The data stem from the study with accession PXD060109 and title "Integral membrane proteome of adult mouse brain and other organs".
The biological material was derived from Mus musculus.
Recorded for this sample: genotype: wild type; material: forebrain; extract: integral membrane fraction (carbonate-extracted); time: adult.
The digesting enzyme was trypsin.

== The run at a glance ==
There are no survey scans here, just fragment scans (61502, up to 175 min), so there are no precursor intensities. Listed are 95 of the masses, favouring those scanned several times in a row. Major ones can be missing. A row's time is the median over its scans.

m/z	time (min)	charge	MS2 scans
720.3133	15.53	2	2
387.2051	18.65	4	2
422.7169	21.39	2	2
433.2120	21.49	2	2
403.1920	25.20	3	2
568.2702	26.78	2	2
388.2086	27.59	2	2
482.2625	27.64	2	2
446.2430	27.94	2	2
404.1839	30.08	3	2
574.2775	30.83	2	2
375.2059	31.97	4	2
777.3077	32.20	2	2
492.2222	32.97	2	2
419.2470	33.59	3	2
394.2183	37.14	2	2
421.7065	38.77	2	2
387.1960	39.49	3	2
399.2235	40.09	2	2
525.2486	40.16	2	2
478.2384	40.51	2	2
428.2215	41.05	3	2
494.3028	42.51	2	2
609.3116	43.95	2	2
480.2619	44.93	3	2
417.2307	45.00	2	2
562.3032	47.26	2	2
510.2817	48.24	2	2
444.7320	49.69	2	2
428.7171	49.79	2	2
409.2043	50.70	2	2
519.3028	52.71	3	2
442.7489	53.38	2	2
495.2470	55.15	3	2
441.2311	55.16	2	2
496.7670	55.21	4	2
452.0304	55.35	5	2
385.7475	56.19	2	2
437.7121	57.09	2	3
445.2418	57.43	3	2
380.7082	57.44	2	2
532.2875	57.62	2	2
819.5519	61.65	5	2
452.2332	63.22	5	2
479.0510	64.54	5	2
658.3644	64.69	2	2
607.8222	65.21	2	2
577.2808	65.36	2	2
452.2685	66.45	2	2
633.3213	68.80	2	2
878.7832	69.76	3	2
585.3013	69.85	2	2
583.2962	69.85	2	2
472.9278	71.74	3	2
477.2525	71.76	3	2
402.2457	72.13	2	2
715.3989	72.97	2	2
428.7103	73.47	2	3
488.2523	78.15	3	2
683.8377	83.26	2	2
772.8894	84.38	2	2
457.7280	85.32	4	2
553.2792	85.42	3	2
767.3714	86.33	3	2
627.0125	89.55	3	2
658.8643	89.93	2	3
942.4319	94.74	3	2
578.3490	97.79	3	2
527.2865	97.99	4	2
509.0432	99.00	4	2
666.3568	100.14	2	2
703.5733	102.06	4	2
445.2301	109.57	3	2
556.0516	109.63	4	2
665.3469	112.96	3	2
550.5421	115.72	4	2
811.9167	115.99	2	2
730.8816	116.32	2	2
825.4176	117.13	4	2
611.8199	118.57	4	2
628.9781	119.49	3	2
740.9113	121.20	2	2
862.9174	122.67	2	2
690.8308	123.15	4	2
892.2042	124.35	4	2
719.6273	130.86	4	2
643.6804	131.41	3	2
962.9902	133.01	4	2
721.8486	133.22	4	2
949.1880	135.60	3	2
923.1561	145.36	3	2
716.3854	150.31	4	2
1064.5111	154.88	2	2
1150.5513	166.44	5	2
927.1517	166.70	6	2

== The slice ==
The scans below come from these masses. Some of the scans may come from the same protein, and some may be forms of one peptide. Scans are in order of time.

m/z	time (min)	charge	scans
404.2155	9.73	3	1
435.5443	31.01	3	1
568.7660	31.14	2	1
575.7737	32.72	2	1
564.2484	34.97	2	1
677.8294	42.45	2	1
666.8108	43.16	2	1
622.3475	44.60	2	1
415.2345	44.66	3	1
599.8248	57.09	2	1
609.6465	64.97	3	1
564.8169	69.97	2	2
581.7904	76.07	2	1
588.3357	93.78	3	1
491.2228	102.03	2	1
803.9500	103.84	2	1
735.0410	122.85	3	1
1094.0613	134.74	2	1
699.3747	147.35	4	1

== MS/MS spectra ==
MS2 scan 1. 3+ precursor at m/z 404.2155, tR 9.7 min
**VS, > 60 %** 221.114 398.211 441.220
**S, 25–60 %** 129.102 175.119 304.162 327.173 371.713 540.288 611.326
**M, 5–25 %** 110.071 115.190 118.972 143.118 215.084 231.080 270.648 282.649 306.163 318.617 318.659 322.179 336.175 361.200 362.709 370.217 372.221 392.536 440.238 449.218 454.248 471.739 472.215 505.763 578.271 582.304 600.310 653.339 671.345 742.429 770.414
Best candidate: EARDKAVHER, very high
From: Sodium- and chloride-dependent GABA transporter 3 (Slc6a11, P31650)
Peak labels:
175.119  y1
304.162  y2
441.220  y3
221.114  y3++
540.288  y4
270.648  y4++
611.326  y5
306.163  y5++
370.217  y6++
361.200  y9+++
472.215  b4
600.310  b5
671.345  b6
336.175  b6++
770.414  b7
582.304  b5-H2O
653.339  b6-H2O
327.173  b6-H2O++
398.211  p-H2O+++
110.071  immonium H

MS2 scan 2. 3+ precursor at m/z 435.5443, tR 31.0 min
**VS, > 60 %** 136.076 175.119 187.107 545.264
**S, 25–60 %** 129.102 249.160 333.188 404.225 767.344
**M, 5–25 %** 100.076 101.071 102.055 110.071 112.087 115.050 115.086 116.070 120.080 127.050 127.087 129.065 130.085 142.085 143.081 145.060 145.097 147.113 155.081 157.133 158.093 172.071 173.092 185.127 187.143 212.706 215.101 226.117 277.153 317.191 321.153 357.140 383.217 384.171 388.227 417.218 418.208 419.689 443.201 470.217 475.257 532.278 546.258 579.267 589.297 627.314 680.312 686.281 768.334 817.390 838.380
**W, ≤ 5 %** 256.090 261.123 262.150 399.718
Best candidate: GSETLGGGGGGAAGTR, very high
From: Sodium- and chloride-dependent GABA transporter 3 (Slc6a11, P31650)
Peak labels:
175.119  y1
333.188  y3
404.225  y4
475.257  y5
532.278  y6
589.297  y7
817.390  y11
145.060  b2
545.264  b6
158.093  y1-NH3
127.050  b2-H2O
256.090  b3-H2O
357.140  b4-H2O
470.217  b5-H2O
172.071  int. GGG
102.055  immonium E
112.087  immonium R-NH3

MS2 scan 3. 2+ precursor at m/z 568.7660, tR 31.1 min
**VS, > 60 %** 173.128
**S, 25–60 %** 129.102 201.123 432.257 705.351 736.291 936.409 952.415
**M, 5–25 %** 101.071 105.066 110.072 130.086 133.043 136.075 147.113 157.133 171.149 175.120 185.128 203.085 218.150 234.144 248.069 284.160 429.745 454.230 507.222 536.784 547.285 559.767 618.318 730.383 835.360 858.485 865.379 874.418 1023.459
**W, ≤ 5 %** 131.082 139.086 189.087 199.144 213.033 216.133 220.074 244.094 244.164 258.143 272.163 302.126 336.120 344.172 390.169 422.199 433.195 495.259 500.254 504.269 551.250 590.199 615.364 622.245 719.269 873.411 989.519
Best candidate: TVTVNDC[Carbamidomethyl]EAK, very high
From: Sodium- and chloride-dependent GABA transporter 3 (Slc6a11, P31650)
Peak labels:
147.113  y1
218.150  y2
507.222  y4
622.245  y5
736.291  y6
835.360  y7
936.409  y8
201.123  b2
129.102  y1-H2O
130.086  y1-NH3
719.269  y6-NH3
284.160  b3-H2O
173.128  a2
133.043  immonium C(cam)

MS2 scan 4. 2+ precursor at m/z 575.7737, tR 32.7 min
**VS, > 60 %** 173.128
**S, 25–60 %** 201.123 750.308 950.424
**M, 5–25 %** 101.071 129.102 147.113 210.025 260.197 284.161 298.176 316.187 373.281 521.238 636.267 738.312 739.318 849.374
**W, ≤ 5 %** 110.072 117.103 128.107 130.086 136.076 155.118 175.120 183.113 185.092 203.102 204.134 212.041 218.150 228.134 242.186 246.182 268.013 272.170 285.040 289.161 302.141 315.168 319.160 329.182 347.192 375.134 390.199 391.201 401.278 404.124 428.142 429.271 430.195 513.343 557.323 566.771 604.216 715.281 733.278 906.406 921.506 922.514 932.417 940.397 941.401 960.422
Against scan 3, the neutral mass is about 14.02 Da heavier. The peaks in common include that scan's b2, y1 and y2. Shifted by that mass: that scan's y4 to 521.238, y5 to 636.267, y6 to 750.308, y7 to 849.374, y8 to 950.424.
Best candidate: TVTVNDC[Propionamide]EAK, high
From: Sodium- and chloride-dependent GABA transporter 3 (Slc6a11, P31650)
Peak labels:
147.113  y1
218.150  y2
347.192  y3
521.238  y4
636.267  y5
750.308  y6
849.374  y7
950.424  y8
201.123  b2
129.102  y1-H2O
130.086  y1-NH3
329.182  y3-H2O
733.278  y6-NH3
932.417  y8-H2O
183.113  b2-H2O
284.161  b3-H2O
173.128  a2
566.771  p-H2O++
315.168  int. TVN
375.134  int. C[Propionamide]EA
404.124  int. NDC[Propionamide]
430.195  int. TVND

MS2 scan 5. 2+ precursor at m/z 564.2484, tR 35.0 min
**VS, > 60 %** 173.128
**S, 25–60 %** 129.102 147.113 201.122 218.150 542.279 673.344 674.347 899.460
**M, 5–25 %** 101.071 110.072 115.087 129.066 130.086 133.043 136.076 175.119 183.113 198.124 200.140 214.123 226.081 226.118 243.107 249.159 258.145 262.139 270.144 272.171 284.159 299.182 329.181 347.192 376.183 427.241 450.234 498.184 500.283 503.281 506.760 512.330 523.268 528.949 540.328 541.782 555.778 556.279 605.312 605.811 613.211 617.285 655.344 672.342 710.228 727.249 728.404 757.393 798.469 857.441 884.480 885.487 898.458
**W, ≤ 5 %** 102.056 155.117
Compared with scan 3, the neutral mass is about 9.04 Da lighter. Shared peaks include that scan's b2, y1 and y2. Shifted by that mass: scan 3's y4 to 498.184, y5 to 613.211, y6 to 727.249.
Best candidate: TVTVNDC[Trioxidation]EAK, high
From: Sodium- and chloride-dependent GABA transporter 3 (Slc6a11, P31650)
Peak labels:
147.113  y1
218.150  y2
347.192  y3
498.184  y4
613.211  y5
727.249  y6
201.122  b2
129.102  y1-H2O
130.086  y1-NH3
200.140  y2-H2O
329.181  y3-H2O
710.228  y6-NH3
183.113  b2-H2O
284.159  b3-H2O
173.128  a2
102.056  immonium E

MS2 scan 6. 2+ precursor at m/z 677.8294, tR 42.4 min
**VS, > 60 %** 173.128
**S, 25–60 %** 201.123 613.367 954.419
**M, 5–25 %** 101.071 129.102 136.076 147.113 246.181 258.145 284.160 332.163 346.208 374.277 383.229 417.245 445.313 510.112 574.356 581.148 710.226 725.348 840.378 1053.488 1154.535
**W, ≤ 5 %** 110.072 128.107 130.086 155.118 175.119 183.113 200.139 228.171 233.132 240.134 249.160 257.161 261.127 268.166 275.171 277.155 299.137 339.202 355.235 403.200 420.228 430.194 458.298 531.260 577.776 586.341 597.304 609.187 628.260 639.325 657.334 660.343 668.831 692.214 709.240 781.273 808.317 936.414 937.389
Relative to scan 5, this peptide measures about 227.16 Da heavier. The peaks in common include scan 5's b2 and y1. Moved by the same mass: that scan's y2 to 445.313 (y4 here), y3 to 574.356 (y5 here), y4 to 725.348 (y6 here), y5 to 840.378 (y7 here), y6 to 954.419 (y8 here).
Best candidate: TVTVNDC[Trioxidation]EAKVK, high
From: Sodium- and chloride-dependent GABA transporter 3 (Slc6a11, P31650)
Peak labels:
147.113  y1
246.181  y2
374.277  y3
445.313  y4
574.356  y5
725.348  y6
840.378  y7
954.419  y8
1053.488  y9
1154.535  y10
577.776  y10++
201.123  b2
129.102  y1-H2O
130.086  y1-NH3
228.171  y2-H2O
936.414  y8-H2O
937.389  y8-NH3
183.113  b2-H2O
284.160  b3-H2O
383.229  b4-H2O
173.128  a2
200.139  int. AK
430.194  int. TVND
510.112  int. NDC[Trioxidation]E

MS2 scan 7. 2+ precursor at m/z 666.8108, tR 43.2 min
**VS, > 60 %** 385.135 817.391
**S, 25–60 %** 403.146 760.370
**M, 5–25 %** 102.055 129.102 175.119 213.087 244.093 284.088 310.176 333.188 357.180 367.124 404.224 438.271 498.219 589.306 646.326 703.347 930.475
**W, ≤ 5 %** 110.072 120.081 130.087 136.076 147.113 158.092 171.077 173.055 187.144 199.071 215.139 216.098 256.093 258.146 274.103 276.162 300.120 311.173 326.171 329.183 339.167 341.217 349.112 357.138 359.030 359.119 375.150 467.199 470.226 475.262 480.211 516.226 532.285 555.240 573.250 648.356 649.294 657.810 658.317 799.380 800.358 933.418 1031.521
Relative to scan 2, the neutral mass is about 28.00 Da heavier. Recurring here: scan 2's y1, y3, y4, y5, y6, y7 and y11. Moved by the same mass: scan 2's b2 to 173.055, b6 to 573.250.
Best candidate: [Formyl]-GSETLGGGGGGAAGTR, moderate; else GS[Formyl]ETLGGGGGGAAGTR, very low
From: Sodium- and chloride-dependent GABA transporter 3 (Slc6a11, P31650)
Peak labels under the best match:
175.119  y1
333.188  y3
404.224  y4
475.262  y5
532.285  y6
589.306  y7
646.326  y8
703.347  y9
760.370  y10
817.391  y11
930.475  y12
1031.521  y13
173.055  b2
403.146  b4
516.226  b5
573.250  b6
158.092  y1-NH3
799.380  y11-H2O
800.358  y11-NH3
284.088  b3-H2O
385.135  b4-H2O
498.219  b5-H2O
555.240  b6-H2O
274.103  a3
375.150  a4
657.810  p-H2O++
187.144  int. TL-CO
215.139  int. TL
329.183  int. TLGG
102.055  immonium E
658.317  p-H2O++ isotope

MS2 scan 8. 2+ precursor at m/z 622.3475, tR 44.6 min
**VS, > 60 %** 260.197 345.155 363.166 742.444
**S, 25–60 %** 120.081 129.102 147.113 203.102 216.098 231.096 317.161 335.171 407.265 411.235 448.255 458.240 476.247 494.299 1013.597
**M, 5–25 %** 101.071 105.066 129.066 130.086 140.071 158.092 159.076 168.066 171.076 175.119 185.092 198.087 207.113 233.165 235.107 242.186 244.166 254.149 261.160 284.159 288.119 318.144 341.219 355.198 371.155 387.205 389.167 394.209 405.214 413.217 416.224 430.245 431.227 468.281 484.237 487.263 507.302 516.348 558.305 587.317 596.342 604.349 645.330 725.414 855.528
Best candidate: TEGTLPEKLQK, high; else TEGTLPEKQLK, very low
From: Sodium- and chloride-dependent GABA transporter 3 (Slc6a11, P31650)
Peak labels under the best match:
147.113  y1
516.348  y4
742.444  y6
855.528  y7
1013.597  y9
507.302  y9++
231.096  b2
288.119  b3
389.167  b4
129.102  y1-H2O
130.086  y1-NH3
725.414  y6-NH3
371.155  b4-H2O
484.237  b5-H2O
203.102  a2
355.198  int. PEK
468.281  int. LPEK
596.342  int. PEKLQ
101.071  immonium Q

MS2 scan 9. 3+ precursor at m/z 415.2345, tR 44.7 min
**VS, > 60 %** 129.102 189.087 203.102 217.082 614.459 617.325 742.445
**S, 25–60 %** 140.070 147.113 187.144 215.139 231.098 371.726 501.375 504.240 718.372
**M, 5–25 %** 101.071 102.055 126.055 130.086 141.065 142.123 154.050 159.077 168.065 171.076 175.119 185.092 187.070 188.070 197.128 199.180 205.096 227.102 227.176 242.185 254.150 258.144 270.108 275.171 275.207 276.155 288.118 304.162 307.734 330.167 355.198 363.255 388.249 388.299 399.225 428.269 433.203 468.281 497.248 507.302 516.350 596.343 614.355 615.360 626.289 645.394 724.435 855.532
The same neutral mass as scan 8, in a different charge state and at about the same time. The peaks in common include that scan's b2, b3, y1, y4, y6, y7 and y9++.
Best candidate: TEGTLPEKLQK, very high
From: Sodium- and chloride-dependent GABA transporter 3 (Slc6a11, P31650)
Peak labels:
147.113  y1
275.171  y2
516.350  y4
645.394  y5
742.445  y6
371.726  y6++
855.532  y7
428.269  y7++
507.302  y9++
231.098  b2
288.118  b3
129.102  y1-H2O
130.086  y1-NH3
258.144  y2-NH3
724.435  y6-H2O
270.108  b3-H2O
203.102  a2
355.198  int. PEK
468.281  int. LPEK
596.343  int. PEKLQ
101.071  immonium Q
102.055  immonium E

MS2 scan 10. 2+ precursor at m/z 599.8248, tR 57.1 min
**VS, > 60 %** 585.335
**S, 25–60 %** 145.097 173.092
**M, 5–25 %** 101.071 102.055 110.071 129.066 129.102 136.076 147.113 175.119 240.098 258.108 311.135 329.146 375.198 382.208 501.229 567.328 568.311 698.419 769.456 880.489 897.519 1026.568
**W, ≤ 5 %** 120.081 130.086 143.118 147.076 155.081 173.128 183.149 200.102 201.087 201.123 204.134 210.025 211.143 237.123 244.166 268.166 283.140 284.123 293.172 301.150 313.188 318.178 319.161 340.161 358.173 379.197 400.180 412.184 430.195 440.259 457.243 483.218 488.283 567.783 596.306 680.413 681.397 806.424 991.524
Best candidate: TAEQALPLGNGK, very high
From: Sodium- and chloride-dependent GABA transporter 3 (Slc6a11, P31650)
Peak labels:
147.113  y1
204.134  y2
318.178  y3
375.198  y4
488.283  y5
585.335  y6
293.172  y6++
698.419  y7
769.456  y8
897.519  y9
1026.568  y10
173.092  b2
430.195  b4
501.229  b5
129.102  y1-H2O
130.086  y1-NH3
301.150  y3-NH3
358.173  y4-NH3
568.311  y6-NH3
681.397  y7-NH3
880.489  y9-NH3
155.081  b2-H2O
284.123  b3-H2O
412.184  b4-H2O
483.218  b5-H2O
596.306  b6-H2O
145.097  a2
183.149  int. LP-CO
200.102  int. QA
201.087  int. AE
211.143  int. LP
240.098  int. EQ-H2O
258.108  int. EQ
268.166  int. PLG
311.135  int. AEQ-H2O
313.188  int. QAL
329.146  int. AEQ
382.208  int. PLGN
400.180  int. AEQA
101.071  immonium Q
102.055  immonium E

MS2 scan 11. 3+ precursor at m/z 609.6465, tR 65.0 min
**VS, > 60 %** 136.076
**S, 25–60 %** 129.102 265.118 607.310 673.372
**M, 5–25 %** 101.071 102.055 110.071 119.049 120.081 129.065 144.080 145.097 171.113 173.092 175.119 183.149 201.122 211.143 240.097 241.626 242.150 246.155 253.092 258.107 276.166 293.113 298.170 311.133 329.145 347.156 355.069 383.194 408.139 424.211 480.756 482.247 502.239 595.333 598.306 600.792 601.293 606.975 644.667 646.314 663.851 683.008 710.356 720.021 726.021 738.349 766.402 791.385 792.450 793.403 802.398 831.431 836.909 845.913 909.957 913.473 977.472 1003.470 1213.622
Against scan 10, this peptide measures about 628.28 Da heavier. Shared peaks include scan 10's b2. Shifted by that mass, divided by the ion's charge: scan 10's y4 to 1003.470 (y10 here), y6 to 1213.622 (y12 here), y6++ to 607.310 (y12++ here).
Best candidate: TAEQALPLGN[Deamidated]GKAAEEAR, high
From: Sodium- and chloride-dependent GABA transporter 3 (Slc6a11, P31650)
Peak labels:
175.119  y1
246.155  y2
646.314  y6
831.431  y8
1003.470  y10
502.239  y10++
1213.622  y12
607.310  y12++
663.851  y13++
173.092  b2
791.385  b16++
598.306  y12-H2O++
145.097  a2
311.133  int. AEQ-H2O
329.145  int. AEQ
383.194  int. PLGN[Deamidated]
101.071  immonium Q
102.055  immonium E

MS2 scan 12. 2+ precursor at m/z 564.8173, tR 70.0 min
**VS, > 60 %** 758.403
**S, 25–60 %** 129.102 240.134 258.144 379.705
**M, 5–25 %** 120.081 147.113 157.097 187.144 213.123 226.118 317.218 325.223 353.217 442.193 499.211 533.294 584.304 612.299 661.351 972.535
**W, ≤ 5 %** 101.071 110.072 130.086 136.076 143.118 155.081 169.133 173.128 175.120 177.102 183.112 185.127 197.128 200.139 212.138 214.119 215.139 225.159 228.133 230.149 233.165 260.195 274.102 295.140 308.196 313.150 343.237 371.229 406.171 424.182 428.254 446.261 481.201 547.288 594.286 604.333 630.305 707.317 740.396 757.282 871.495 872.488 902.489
Best candidate: GVTLPGASEGIK, very high
From: Sodium- and chloride-dependent GABA transporter 3 (Slc6a11, P31650)
Peak labels:
147.113  y1
260.195  y2
317.218  y3
446.261  y4
533.294  y5
604.333  y6
661.351  y7
758.403  y8
379.705  y8++
871.495  y9
972.535  y10
157.097  b2
258.144  b3
371.229  b4
130.086  y1-NH3
428.254  y4-H2O
740.396  y8-H2O
240.134  b3-H2O
353.217  b4-H2O
129.102  a2
230.149  a3
155.081  int. PG
187.144  int. TL-CO
197.128  int. TL-H2O
215.139  int. TL
226.118  int. PGA
274.102  int. SEG
313.150  int. PGAS
442.193  int. PGASE
499.211  int. PGASEG

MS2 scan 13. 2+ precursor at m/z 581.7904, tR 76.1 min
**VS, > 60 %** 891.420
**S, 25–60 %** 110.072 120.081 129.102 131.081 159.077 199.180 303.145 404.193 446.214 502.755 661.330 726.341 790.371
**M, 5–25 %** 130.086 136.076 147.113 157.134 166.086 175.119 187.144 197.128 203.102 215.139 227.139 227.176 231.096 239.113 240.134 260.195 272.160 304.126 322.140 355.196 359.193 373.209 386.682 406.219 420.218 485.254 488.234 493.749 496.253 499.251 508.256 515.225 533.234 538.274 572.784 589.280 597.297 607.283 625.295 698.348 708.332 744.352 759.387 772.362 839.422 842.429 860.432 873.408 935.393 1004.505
Best candidate: SAITEKETHF, very high
From: Sodium- and chloride-dependent GABA transporter 3 (Slc6a11, P31650)
Peak labels:
166.086  y1
303.145  y2
404.193  y3
533.234  y4
661.330  y5
790.371  y6
891.420  y7
446.214  y7++
1004.505  y8
502.755  y8++
538.274  y9++
159.077  b2
272.160  b3
373.209  b4
759.387  b7
860.432  b8
499.251  b9++
515.225  y4-H2O
772.362  y6-H2O
386.682  y6-H2O++
873.408  y7-H2O
493.749  y8-H2O++
355.196  b4-H2O
842.429  b8-H2O
131.081  a2
572.784  p-H2O++
187.144  int. IT-CO
197.128  int. IT-H2O
203.102  int. TE-CO
215.139  int. IT
231.096  int. TE
239.113  int. TH
359.193  int. TEK
488.234  int. TEKE
496.253  int. KETH
110.072  immonium H
120.081  immonium F

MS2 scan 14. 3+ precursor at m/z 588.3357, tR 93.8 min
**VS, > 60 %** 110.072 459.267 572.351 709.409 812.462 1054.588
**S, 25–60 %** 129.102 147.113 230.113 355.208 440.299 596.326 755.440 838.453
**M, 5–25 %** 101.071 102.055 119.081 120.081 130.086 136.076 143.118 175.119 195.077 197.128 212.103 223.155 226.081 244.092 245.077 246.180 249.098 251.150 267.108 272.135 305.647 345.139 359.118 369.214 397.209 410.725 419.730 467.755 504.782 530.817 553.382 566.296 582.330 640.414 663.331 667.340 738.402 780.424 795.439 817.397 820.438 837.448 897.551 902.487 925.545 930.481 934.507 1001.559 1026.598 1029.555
Best candidate: RVLAISDGIEHIGNLR, very high
From: Sodium- and chloride-dependent GABA transporter 3 (Slc6a11, P31650)
Peak labels:
175.119  y1
459.267  y4
572.351  y5
709.409  y6
355.208  y6++
838.453  y7
419.730  y7++
504.782  y9++
440.299  b4
553.382  b5
640.414  b6
755.440  b7
812.462  b8
925.545  b9
1054.588  b10
596.326  b11++
738.402  b14++
820.438  y7-H2O
410.725  y7-H2O++
934.507  y8-NH3
467.755  y8-NH3++
120.081  b2-NH3++
795.439  b8-NH3
897.551  a9
1026.598  a10
582.330  p-H2O+++
223.155  int. HI-CO
249.098  int. EH-H2O
251.150  int. HI
267.108  int. EH
102.055  immonium E
110.072  immonium H

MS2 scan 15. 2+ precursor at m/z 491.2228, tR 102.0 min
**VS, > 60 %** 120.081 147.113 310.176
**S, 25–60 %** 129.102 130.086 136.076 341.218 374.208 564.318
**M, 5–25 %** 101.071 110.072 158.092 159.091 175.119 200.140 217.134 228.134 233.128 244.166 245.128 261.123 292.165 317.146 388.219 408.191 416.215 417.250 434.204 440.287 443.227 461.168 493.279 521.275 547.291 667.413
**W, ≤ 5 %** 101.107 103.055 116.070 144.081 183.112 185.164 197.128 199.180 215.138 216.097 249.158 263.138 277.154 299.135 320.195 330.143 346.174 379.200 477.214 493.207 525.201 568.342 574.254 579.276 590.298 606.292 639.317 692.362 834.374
Best candidate: FPYLC[Trioxidation]YK, high
From: Sodium- and chloride-dependent GABA transporter 3 (Slc6a11, P31650) (or a close relative)
Peak labels:
147.113  y1
310.176  y2
461.168  y3
574.254  y4
834.374  y6
245.128  b2
408.191  b3
521.275  b4
129.102  y1-H2O
130.086  y1-NH3
292.165  y2-H2O
217.134  a2
493.279  a4
233.128  int. PY-CO
249.158  int. YL-CO
261.123  int. PY
277.154  int. YL
374.208  int. PYL
525.201  int. PYLC[Trioxidation]
101.107  immonium K
120.081  immonium F
136.076  immonium Y

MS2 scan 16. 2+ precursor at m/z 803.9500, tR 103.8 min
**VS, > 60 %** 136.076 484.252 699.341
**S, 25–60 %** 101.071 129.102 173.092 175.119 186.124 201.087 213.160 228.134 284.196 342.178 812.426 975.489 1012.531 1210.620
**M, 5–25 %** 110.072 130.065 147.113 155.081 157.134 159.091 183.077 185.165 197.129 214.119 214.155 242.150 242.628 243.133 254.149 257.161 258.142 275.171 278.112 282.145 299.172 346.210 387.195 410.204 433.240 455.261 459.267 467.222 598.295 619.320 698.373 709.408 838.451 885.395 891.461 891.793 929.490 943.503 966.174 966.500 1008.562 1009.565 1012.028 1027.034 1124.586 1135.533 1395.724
Compared with scan 14, the neutral mass is about 156.10 Da lighter. Recurring here: that scan's y1, y4, y6 and y7. Moved by the same mass: that scan's b4 to 284.196 (b3 here).
Best candidate: VLAISDGIEHIGNLR, very high
From: Sodium- and chloride-dependent GABA transporter 3 (Slc6a11, P31650)
Peak labels:
175.119  y1
459.267  y4
709.408  y6
838.451  y7
1008.562  y9
1210.620  y11
213.160  b2
284.196  b3
185.165  a2
110.072  immonium H
1009.565  y9 isotope
Probable co-eluting peptide: NVQLEDEGIYNC[Carbamidomethyl]YITNPPDR/3 at m/z 804.04, with b2 214.119, b3 342.178, y3 387.195, b4 455.261, y4 484.252, y5 598.295, y6 699.341, y7 812.426, b8 885.395, y8 975.489

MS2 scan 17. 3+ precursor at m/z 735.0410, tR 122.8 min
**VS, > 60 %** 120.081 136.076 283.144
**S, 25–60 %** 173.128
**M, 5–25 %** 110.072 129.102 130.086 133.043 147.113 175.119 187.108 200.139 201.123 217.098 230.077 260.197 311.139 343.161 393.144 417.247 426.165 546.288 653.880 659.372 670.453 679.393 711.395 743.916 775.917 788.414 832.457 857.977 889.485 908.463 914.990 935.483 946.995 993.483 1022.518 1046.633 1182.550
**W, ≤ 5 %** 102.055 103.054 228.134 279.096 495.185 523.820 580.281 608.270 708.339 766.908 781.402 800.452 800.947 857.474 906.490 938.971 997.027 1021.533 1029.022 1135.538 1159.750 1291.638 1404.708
Best candidate: FYDNIEDM[Oxidation]IGYRPLSLIK, very high
From: Sodium- and chloride-dependent GABA transporter 3 (Slc6a11, P31650)
Peak labels:
147.113  y1
260.197  y2
670.453  y6
1046.633  y9
523.820  y9++
653.880  y11++
711.395  y12++
775.917  y13++
832.457  y14++
889.485  y15++
946.995  y16++
311.139  b2
426.165  b3
129.102  y1-H2O
130.086  y1-NH3
679.393  y12-CH4SO++
743.916  y13-CH4SO++
766.908  y13-H2O++
857.474  y15-CH4SO++
914.990  y16-CH4SO++
283.144  a2
173.128  int. LS-CO
200.139  int. NI-CO
201.123  int. LS
228.134  int. NI
230.077  int. DN
279.096  int. YD
343.161  int. DNI
102.055  immonium E
120.081  immonium F
136.076  immonium Y
857.977  y15-CH4SO++ isotope

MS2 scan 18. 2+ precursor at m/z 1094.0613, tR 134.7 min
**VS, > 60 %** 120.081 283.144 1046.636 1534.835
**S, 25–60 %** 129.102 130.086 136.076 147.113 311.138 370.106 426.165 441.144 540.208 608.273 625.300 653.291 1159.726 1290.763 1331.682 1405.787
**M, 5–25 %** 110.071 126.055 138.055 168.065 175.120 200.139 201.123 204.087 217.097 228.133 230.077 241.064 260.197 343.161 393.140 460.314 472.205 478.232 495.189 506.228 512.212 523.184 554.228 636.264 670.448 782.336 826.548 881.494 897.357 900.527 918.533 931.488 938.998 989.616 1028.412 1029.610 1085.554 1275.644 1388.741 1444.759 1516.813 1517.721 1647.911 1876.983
Relative to scan 17, the neutral mass is about 15.99 Da lighter. The peaks in common include that scan's b2, b3, y1, y2, y6 and y9. Moved by the same mass, divided by the ion's charge: scan 17's y15++ to 881.494, y16++ to 938.998.
Best candidate: FYDNIEDMIGYRPLSLIK, very high
From: Sodium- and chloride-dependent GABA transporter 3 (Slc6a11, P31650)
Peak labels:
147.113  y1
260.197  y2
460.314  y4
670.448  y6
826.548  y7
989.616  y8
1046.636  y9
1159.726  y10
1290.763  y11
1405.787  y12
1534.835  y13
1647.911  y14
881.494  y15++
1876.983  y16
938.998  y16++
311.138  b2
426.165  b3
540.208  b4
653.291  b5
782.336  b6
897.357  b7
1028.412  b8
129.102  y1-H2O
130.086  y1-NH3
1029.610  y9-NH3
1516.813  y13-H2O
523.184  b4-NH3
636.264  b5-NH3
283.144  a2
512.212  a4
625.300  a5
1085.554  p-NH3++
200.139  int. NI-CO
201.123  int. LS
228.133  int. NI
230.077  int. DN
343.161  int. DNI
393.140  int. YDN
472.205  int. DNIE
506.228  int. YDNI
120.081  immonium F
136.076  immonium Y

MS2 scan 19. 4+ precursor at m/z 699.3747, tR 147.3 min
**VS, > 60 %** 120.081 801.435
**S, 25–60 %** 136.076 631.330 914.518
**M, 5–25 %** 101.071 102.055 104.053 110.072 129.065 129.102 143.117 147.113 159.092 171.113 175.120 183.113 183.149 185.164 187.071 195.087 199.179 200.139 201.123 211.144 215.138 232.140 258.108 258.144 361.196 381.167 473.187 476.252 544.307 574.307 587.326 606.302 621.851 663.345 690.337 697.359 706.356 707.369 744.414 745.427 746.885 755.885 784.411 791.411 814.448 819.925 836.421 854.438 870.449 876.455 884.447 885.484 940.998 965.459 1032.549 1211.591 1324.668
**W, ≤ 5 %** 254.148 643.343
Best candidate: GHWNNKVEFVLSVAGEIIGLGNVWR, very high
From: Sodium- and chloride-dependent GABA transporter 3 (Slc6a11, P31650)
Peak labels:
175.120  y1
361.196  y2
574.307  y4
631.330  y5
744.414  y6
801.435  y7
914.518  y8
195.087  b2
381.167  b3
836.421  b7
965.459  b8
1211.591  b10
606.302  b10++
1324.668  b11
706.356  b12++
755.885  b13++
791.411  b14++
819.925  b15++
884.447  b16++
940.998  b17++
784.411  y7-NH3
697.359  b12-H2O++
746.885  b13-H2O++
101.071  int. AG-CO
129.065  int. AG
143.117  int. VA-CO
171.113  int. VA
183.113  int. LS-H2O
187.071  int. GE
201.123  int. LS
258.108  int. AGE
258.144  int. SVA
102.055  immonium E
110.072  immonium H
120.081  immonium F
159.092  immonium W

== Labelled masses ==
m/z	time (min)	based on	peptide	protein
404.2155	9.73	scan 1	EARDKAVHER	Slc6a11
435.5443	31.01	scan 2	GSETLGGGGGGAAGTR	Slc6a11
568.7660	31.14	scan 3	TVTVNDC[Carbamidomethyl]EAK	Slc6a11
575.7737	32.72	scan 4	TVTVNDC[Propionamide]EAK	Slc6a11
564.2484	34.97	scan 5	TVTVNDC[Trioxidation]EAK	Slc6a11
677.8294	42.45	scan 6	TVTVNDC[Trioxidation]EAKVK	Slc6a11
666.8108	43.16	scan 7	[Formyl]-GSETLGGGGGGAAGTR (site uncertain)	Slc6a11
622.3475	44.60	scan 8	TEGTLPEKLQK	Slc6a11
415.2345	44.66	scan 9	TEGTLPEKLQK	Slc6a11
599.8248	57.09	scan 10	TAEQALPLGNGK	Slc6a11
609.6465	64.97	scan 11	TAEQALPLGN[Deamidated]GKAAEEAR	Slc6a11
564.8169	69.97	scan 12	GVTLPGASEGIK	Slc6a11
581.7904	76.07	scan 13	SAITEKETHF	Slc6a11
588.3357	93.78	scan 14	RVLAISDGIEHIGNLR	Slc6a11
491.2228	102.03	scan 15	FPYLC[Trioxidation]YK	Slc6a11 (or a close relative)
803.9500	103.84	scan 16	VLAISDGIEHIGNLR	Slc6a11
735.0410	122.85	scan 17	FYDNIEDM[Oxidation]IGYRPLSLIK	Slc6a11
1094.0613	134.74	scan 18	FYDNIEDMIGYRPLSLIK	Slc6a11
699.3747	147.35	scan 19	GHWNNKVEFVLSVAGEIIGLGNVWR	Slc6a11

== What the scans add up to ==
- Scans 1, 2, 3, 4, 5, 6, 7, 8, 9, 10, 11, 12, 13, 14, 15, 16, 17, 18 and 19: 14 peptides of Sodium- and chloride-dependent GABA transporter 3 (Slc6a11, P31650). These scans cover residues 2-77, 205-220, 267-278, 491-508, 571-581, 601-612 and 618-627 of its 627 residues. 1 of the peptides could also come from a close relative.